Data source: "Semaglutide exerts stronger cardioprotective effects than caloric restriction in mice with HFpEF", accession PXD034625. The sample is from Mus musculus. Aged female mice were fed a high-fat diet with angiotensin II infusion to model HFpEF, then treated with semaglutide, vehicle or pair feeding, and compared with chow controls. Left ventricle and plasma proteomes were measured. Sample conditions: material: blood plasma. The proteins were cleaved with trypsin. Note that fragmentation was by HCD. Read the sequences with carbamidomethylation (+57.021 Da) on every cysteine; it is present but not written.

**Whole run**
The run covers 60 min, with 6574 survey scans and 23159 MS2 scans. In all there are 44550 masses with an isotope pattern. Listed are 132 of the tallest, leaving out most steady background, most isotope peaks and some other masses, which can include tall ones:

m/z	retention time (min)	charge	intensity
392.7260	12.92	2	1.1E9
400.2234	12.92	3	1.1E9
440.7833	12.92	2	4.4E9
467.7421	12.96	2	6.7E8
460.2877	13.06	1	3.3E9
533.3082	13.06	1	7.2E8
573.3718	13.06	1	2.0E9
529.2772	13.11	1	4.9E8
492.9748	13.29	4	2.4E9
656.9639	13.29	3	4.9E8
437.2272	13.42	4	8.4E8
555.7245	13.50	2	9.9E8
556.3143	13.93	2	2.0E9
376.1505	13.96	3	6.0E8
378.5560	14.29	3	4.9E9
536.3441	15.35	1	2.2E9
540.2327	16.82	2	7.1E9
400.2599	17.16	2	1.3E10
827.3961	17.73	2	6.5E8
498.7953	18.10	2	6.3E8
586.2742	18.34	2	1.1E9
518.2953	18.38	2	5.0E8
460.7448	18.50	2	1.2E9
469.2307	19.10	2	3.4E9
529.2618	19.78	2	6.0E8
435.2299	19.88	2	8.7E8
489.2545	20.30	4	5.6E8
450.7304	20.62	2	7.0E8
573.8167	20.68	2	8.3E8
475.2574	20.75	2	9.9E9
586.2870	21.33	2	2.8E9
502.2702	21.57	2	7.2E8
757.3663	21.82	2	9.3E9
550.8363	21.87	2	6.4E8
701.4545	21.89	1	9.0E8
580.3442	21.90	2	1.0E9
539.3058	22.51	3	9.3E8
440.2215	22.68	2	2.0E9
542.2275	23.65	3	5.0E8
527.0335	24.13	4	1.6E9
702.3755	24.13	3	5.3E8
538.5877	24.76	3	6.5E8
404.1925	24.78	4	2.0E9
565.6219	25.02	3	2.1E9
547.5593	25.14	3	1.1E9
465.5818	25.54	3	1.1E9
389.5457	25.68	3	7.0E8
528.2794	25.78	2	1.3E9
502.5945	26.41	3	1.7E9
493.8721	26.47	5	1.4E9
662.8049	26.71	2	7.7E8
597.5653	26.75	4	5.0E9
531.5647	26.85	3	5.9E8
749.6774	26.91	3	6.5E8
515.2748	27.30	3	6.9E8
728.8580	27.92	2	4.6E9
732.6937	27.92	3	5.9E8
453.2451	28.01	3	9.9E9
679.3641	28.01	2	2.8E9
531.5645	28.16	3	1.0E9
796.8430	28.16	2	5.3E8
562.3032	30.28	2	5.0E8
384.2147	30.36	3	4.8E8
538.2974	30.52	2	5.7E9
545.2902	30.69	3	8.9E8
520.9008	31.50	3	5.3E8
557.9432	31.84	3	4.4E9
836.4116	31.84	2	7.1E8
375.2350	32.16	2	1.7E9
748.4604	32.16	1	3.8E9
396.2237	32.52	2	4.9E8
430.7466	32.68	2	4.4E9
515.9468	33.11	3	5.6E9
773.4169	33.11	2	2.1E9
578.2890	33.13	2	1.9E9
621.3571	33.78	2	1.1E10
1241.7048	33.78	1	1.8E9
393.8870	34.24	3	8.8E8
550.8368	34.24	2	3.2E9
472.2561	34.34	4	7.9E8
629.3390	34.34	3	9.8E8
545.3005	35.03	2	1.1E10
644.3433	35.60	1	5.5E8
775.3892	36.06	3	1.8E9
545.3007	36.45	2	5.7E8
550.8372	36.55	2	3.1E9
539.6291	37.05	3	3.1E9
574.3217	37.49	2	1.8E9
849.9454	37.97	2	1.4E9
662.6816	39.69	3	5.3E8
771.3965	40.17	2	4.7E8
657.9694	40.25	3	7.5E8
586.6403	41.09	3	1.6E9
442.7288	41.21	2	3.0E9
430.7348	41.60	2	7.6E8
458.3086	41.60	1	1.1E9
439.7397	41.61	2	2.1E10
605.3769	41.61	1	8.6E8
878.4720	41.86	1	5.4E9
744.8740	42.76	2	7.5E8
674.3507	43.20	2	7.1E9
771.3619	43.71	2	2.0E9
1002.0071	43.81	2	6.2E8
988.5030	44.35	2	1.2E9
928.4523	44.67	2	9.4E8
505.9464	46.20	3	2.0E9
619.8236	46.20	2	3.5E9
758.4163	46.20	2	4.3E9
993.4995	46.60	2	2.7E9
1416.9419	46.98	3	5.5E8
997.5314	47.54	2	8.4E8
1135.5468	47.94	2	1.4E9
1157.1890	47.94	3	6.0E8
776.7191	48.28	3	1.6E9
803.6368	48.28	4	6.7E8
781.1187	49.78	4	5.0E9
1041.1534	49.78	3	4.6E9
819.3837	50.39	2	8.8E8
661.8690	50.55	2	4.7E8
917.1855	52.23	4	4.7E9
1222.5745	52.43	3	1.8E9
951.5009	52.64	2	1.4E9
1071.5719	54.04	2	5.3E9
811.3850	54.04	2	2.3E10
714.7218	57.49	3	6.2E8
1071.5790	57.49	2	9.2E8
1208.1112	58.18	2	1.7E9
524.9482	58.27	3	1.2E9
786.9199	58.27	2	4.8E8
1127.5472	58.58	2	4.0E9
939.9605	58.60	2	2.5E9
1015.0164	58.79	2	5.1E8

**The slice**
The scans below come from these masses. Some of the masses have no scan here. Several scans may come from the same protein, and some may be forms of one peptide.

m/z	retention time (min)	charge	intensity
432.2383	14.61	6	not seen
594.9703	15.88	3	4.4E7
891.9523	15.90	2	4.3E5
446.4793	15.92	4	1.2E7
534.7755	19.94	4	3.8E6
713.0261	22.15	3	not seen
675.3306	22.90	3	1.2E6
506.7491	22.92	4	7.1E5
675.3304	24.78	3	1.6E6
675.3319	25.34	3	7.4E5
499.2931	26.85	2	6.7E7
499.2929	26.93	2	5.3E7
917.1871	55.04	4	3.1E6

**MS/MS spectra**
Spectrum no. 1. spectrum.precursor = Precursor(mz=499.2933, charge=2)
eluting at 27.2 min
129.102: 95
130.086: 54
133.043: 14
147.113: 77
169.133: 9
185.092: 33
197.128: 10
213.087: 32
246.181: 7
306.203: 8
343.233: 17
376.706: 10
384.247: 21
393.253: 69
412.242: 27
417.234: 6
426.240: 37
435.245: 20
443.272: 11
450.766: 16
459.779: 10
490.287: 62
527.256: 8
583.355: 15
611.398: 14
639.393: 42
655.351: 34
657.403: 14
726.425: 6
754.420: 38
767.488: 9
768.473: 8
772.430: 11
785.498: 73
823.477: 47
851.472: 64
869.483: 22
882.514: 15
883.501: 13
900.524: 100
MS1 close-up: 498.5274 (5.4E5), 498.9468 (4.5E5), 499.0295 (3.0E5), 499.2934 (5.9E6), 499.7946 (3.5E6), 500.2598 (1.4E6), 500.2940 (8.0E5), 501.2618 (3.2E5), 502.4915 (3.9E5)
Matches: {"PDGTRKPVK": "99%"}
Annotation:
147.11 → y1
246.18 → y2
343.23 → y3
785.50 → y7
393.25 → y7 2+
900.52 → y8
450.77 → y8 2+
213.09 → b2
527.26 → b5
655.35 → b6
376.71 → b7 2+
851.47 → b8
426.24 → b8 2+
129.10 → y1-H2O
130.09 → y1-NH3
767.49 → y7-H2O
768.47 → y7-NH3
384.25 → y7-H2O 2+
882.51 → y8-H2O
883.50 → y8-NH3
417.23 → b8-H2O 2+
185.09 → a2
823.48 → a8
490.29 → parent-H2O 2+
169.13 → internal PV-CO
197.13 → internal PV
443.27 → internal GTRK

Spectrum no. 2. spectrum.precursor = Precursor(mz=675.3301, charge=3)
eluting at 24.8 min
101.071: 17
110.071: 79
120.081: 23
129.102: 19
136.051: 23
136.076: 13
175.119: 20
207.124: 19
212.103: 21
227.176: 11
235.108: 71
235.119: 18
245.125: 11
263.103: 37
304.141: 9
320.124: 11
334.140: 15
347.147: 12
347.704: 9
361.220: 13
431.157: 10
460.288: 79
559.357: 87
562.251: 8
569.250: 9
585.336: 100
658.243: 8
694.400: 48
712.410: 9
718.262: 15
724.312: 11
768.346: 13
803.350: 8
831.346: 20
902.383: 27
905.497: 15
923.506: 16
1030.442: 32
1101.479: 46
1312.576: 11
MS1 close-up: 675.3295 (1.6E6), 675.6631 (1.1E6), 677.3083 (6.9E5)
Matches: {"DFASCHLAQAPNH(ox)VVVSR": "90%"}
Annotation:
175.12 → y1
361.22 → y3
460.29 → y4
559.36 → y5
712.41 → y6
923.51 → y8
263.10 → b2
334.14 → b3
718.26 → b6
831.35 → b7
902.38 → b8
1030.44 → b9
1101.48 → b10
1312.58 → b12
245.13 → y2-NH3
694.40 → y6-H2O
347.70 → y6-H2O 2+
905.50 → y8-H2O
724.31 → b13-H2O 2+
235.11 → a2
803.35 → a7
212.10 → internal PN
101.07 → imm. Q
110.07 → imm. H
120.08 → imm. F

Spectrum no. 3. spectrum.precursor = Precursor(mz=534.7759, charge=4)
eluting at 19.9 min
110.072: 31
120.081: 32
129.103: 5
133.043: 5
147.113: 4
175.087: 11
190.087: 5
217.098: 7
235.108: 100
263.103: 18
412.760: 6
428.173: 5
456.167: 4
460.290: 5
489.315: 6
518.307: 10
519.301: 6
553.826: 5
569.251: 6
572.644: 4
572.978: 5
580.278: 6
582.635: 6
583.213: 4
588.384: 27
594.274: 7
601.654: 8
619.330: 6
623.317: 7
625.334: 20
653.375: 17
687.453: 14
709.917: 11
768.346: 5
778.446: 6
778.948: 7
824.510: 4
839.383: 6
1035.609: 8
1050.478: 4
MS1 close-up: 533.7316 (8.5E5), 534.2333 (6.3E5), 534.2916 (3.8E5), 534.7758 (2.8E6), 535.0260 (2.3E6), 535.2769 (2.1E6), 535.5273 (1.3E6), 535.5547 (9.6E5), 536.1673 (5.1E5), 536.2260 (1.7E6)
Against scan 2, this peptide measures about 112.11 Da heavier. Shared peaks include that scan's b2. Moved by the same mass: that scan's y6 to 824.51 (y7 here), y8 to 1035.61 (y9 here).
Matches: {"DFASCHLAQAPNHVVVSRK": "99%"}
Annotation:
147.11 → y1
489.32 → y4
588.38 → y5
687.45 → y6
824.51 → y7
412.76 → y7 2+
1035.61 → y9
518.31 → y9 2+
553.83 → y10 2+
653.38 → y12 2+
709.92 → y13 2+
778.45 → y14 2+
519.30 → y14 3+
572.64 → y15 3+
601.65 → y16 3+
625.33 → y17 3+
263.10 → b2
129.10 → y1-H2O
235.11 → a2
456.17 → internal ASCH
110.07 → imm. H
120.08 → imm. F
133.04 → imm. C(cam)
572.98 → y15 3+ iso1
778.95 → y14 2+ iso1

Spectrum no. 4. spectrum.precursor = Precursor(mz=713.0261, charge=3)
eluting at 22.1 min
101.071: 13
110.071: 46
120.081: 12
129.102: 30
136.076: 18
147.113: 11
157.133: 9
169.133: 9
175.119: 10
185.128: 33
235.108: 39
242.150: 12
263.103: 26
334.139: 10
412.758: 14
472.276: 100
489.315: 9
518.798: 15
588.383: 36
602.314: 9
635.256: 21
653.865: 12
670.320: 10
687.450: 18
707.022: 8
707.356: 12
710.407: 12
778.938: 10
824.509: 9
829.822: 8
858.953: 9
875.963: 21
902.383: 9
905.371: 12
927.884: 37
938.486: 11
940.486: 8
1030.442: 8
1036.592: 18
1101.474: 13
Relative to scan 3, this peptide measures about 0.98 Da heavier. Recurring here: scan 3's b2, y1, y4, y5, y6, y7 and y7 2+. Shifted by that mass, divided by the ion's charge: that scan's y9 to 1036.59, y9 2+ to 518.80, y12 2+ to 653.87, y13 2+ to 710.41, y14 2+ to 778.94.
Matches: {"DFASCHLAQAPN(deam)HVVVSRK": "98%"}
Annotation:
147.11 → y1
489.32 → y4
588.38 → y5
687.45 → y6
824.51 → y7
412.76 → y7 2+
1036.59 → y9
518.80 → y9 2+
653.87 → y12 2+
710.41 → y13 2+
778.94 → y14 2+
858.95 → y15 2+
263.10 → b2
334.14 → b3
902.38 → b8
1030.44 → b9
1101.47 → b10
129.10 → y1-H2O
235.11 → a2
707.02 → parent-H2O 3+
707.36 → parent-NH3 3+
157.13 → internal LA-CO
185.13 → internal LA
101.07 → imm. Q
110.07 → imm. H
120.08 → imm. F

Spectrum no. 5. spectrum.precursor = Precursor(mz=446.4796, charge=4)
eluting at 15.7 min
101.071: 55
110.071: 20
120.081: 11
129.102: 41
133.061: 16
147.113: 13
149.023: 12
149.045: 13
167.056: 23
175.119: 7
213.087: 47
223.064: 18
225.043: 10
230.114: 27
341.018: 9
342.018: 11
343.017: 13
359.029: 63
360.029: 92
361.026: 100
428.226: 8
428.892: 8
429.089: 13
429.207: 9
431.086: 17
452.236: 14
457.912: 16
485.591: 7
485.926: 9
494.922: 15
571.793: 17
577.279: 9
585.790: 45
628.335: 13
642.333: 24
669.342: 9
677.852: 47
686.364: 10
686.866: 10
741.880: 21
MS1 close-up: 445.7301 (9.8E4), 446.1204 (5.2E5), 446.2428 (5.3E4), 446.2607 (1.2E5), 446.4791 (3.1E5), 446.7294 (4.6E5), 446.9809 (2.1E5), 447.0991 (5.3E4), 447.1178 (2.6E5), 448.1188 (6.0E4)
Matches: {"KPVKDFASCHLAQAPN": "90%"}
Annotation:
133.06 → y1
230.11 → y2
429.21 → y4
585.79 → b10 2+
642.33 → b11 2+
677.85 → b12 2+
452.24 → b12 3+
741.88 → b13 2+
494.92 → b13 3+
213.09 → y2-NH3
577.28 → b10-NH3 2+
669.34 → b12-NH3 2+
101.07 → imm. Q
110.07 → imm. H
120.08 → imm. F

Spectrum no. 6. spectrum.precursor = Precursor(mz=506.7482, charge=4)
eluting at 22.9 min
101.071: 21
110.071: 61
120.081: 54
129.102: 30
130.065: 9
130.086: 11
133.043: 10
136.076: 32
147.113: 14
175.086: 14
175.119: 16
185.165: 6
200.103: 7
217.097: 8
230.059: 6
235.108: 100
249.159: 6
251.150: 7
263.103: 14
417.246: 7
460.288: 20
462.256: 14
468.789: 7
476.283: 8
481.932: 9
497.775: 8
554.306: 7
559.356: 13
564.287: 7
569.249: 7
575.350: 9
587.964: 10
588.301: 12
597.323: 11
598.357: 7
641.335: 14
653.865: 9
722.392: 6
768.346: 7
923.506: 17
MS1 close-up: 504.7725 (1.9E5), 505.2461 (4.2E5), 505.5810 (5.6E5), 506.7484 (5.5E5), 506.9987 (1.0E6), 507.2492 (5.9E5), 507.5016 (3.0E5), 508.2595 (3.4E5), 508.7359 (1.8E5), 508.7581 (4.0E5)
Matches: {"DFASCHLAQAP(ox)NHVVVSR": "40%", "DFASCHLAQAPNH(ox)VVVSR": "35%"}
The peaks do not settle the modification site.
Annotation for the first candidate:
175.12 → y1
460.29 → y4
559.36 → y5
923.51 → y8
462.26 → y8 2+
497.78 → y9 2+
597.32 → y11 2+
653.87 → y12 2+
722.39 → y13 2+
481.93 → y13 3+
564.29 → y15 3+
587.96 → y16 3+
263.10 → b2
235.11 → a2
200.10 → internal AQ
251.15 → internal HL
101.07 → imm. Q
110.07 → imm. H
120.08 → imm. F
133.04 → imm. C(cam)
588.30 → y16 3+ iso1

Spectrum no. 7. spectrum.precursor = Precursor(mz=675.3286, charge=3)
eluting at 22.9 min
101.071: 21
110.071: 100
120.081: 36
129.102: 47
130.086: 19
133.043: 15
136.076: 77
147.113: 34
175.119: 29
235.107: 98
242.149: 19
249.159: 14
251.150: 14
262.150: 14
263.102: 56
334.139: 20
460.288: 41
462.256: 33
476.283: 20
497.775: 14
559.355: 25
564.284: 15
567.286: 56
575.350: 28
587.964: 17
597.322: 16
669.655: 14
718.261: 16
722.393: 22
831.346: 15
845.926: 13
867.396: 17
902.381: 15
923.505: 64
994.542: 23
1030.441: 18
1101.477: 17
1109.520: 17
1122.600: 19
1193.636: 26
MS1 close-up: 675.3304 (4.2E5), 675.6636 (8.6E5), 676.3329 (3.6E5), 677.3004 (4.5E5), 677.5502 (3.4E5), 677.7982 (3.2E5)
Matches: {"DFASCHLAQAP(ox)NHVVVSR": "40%", "DFASCHLAQAPNH(ox)VVVSR": "35%"}
The peaks do not settle the modification site.
Annotation for the first candidate:
175.12 → y1
262.15 → y2
460.29 → y4
559.36 → y5
923.51 → y8
462.26 → y8 2+
994.54 → y9
497.78 → y9 2+
1122.60 → y10
1193.64 → y11
597.32 → y11 2+
722.39 → y13 2+
845.93 → y15 2+
564.28 → y15 3+
587.96 → y16 3+
263.10 → b2
334.14 → b3
718.26 → b6
831.35 → b7
902.38 → b8
1030.44 → b9
1101.48 → b10
235.11 → a2
669.66 → parent-NH3 3+
251.15 → internal HL
101.07 → imm. Q
110.07 → imm. H
120.08 → imm. F
133.04 → imm. C(cam)

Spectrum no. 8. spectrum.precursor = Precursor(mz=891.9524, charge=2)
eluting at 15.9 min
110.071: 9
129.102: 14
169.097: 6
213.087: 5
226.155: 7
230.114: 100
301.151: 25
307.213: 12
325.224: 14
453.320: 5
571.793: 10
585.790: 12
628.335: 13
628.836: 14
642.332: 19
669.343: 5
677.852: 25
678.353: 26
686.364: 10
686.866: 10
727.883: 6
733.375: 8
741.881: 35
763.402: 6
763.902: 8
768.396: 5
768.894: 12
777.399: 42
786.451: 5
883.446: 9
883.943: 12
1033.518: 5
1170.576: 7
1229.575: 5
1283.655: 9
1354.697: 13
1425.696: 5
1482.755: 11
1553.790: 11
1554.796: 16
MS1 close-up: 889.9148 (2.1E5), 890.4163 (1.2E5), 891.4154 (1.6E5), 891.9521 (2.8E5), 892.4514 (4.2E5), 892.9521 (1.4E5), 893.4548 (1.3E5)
The same neutral mass as scan 5, in a different charge state and at about the same time. Shared peaks include that scan's b10 2+, b11 2+, b12 2+, b13 2+ and y2.
Matches: {"KPVKDFASCHLAQAPN": "99%"}
Annotation:
230.11 → y2
301.15 → y3
226.16 → b2
325.22 → b3
453.32 → b4
786.45 → b7
1033.52 → b9
1170.58 → b10
585.79 → b10 2+
1283.66 → b11
642.33 → b11 2+
1354.70 → b12
677.85 → b12 2+
1482.76 → b13
741.88 → b13 2+
1553.79 → b14
777.40 → b14 2+
213.09 → y2-NH3
307.21 → b3-H2O
669.34 → b12-NH3 2+
768.40 → b14-H2O 2+
768.89 → b14-NH3 2+
883.45 → parent-NH3 2+
169.10 → internal AP
110.07 → imm. H
678.35 → b12 2+ iso1
883.94 → parent-NH3 2+ iso1
1554.80 → b14 iso1

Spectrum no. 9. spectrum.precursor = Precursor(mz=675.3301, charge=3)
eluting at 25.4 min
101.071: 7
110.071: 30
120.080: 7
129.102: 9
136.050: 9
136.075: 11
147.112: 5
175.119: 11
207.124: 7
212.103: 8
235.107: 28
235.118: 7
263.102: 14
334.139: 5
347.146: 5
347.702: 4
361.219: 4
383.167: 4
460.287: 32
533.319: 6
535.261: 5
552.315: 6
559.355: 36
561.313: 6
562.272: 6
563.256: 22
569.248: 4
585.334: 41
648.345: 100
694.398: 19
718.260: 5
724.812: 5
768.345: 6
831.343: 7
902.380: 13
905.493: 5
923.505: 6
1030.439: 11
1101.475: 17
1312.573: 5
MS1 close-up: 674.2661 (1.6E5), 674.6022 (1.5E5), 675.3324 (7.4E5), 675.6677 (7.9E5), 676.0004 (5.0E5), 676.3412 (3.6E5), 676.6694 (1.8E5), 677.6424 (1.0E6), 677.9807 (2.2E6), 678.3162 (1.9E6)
The same precursor as scan 2. The peaks in common include that scan's b9, b10, b12, y1, y3, y4, y5 and y8.
Matches: {"DFASCHLAQAPNH(ox)VVVSR": "70%", "DFASCHLAQAP(ox)NHVVVSR": "15%"}
The peaks do not settle the modification site.
Annotation for the first candidate:
175.12 → y1
361.22 → y3
460.29 → y4
559.36 → y5
923.51 → y8
263.10 → b2
334.14 → b3
718.26 → b6
831.34 → b7
902.38 → b8
1030.44 → b9
1101.48 → b10
1312.57 → b12
694.40 → y6-H2O
347.70 → y6-H2O 2+
905.49 → y8-H2O
235.11 → a2
212.10 → internal PN
101.07 → imm. Q
110.07 → imm. H
120.08 → imm. F

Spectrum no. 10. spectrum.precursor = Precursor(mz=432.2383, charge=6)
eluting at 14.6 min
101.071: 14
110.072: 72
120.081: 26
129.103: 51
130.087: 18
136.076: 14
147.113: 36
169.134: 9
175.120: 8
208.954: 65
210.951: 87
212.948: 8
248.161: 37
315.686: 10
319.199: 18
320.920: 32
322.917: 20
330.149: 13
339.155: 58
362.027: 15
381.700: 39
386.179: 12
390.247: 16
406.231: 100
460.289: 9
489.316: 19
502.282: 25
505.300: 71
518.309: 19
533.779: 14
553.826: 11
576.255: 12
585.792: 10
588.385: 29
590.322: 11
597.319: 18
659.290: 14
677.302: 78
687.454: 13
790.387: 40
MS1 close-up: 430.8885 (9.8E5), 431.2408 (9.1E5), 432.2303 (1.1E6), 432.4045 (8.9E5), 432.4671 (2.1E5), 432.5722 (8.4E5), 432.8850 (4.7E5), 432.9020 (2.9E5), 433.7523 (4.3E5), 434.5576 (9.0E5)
Against scan 3, this peptide measures about 452.31 Da heavier. Recurring here: scan 3's y1, y4, y5, y6, y9 2+ and y10 2+.
Matches: {"KPVKDFASCHLAQAPNHVVVSRK": "90%"}
Annotation:
147.11 → y1
390.25 → y3
489.32 → y4
588.39 → y5
687.45 → y6
518.31 → y9 2+
553.83 → y10 2+
585.79 → b10 2+
129.10 → y1-H2O
130.09 → y1-NH3
101.07 → imm. Q
110.07 → imm. H
120.08 → imm. F

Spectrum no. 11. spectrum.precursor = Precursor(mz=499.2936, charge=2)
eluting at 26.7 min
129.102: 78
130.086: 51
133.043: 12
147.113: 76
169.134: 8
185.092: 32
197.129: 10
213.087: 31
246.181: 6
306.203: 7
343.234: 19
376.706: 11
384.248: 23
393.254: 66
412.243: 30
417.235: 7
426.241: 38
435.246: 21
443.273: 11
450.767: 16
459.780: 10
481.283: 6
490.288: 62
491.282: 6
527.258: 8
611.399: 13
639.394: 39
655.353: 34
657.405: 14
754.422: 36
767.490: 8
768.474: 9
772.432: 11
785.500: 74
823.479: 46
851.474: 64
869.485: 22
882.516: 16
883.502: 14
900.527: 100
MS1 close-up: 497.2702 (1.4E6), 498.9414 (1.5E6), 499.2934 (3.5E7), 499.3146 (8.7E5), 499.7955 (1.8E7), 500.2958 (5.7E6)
Same precursor as scan 1. The peaks in common include scan 1's b8 2+, y1, y2, y3, y7, y7 2+, y8 and y8 2+.
Matches: {"PDGTRKPVK": "99%"}
Annotation:
147.11 → y1
246.18 → y2
343.23 → y3
785.50 → y7
393.25 → y7 2+
900.53 → y8
450.77 → y8 2+
213.09 → b2
527.26 → b5
655.35 → b6
376.71 → b7 2+
851.47 → b8
426.24 → b8 2+
129.10 → y1-H2O
130.09 → y1-NH3
767.49 → y7-H2O
768.47 → y7-NH3
384.25 → y7-H2O 2+
882.52 → y8-H2O
883.50 → y8-NH3
417.24 → b8-H2O 2+
185.09 → a2
823.48 → a8
490.29 → parent-H2O 2+
169.13 → internal PV-CO
197.13 → internal PV
443.27 → internal GTRK

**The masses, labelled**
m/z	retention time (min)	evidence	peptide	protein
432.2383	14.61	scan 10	KPVKDFASCHLAQAPNHVVVSRK	Tf
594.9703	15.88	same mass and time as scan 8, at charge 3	KPVKDFASCHLAQAPN	Tf
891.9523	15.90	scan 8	KPVKDFASCHLAQAPN	Tf
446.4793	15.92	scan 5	KPVKDFASCHLAQAPN	Tf
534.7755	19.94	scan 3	DFASCHLAQAPNHVVVSRK	Tf
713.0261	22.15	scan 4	DFASCHLAQAPN(deam)HVVVSRK	Tf
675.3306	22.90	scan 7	DFASCHLAQAP(ox)NHVVVSR (only a guess)	Tf, if the peptide is right
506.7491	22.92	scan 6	DFASCHLAQAP(ox)NHVVVSR (only a guess)	Tf, if the peptide is right
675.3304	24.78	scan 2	DFASCHLAQAPNH(ox)VVVSR	Tf
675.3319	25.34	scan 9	DFASCHLAQAPNH(ox)VVVSR (site uncertain)	Tf
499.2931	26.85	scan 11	PDGTRKPVK	Tf
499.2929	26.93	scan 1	PDGTRKPVK	Tf
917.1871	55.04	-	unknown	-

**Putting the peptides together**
- Scans 1, 2, 3, 4, 5, 8, 9, 10 and 11: 5 peptides of Serotransferrin (Tf, Q921I1). These scans cover residues 584-611 of its 697 residues. Scans 6 and 7 may belong here too.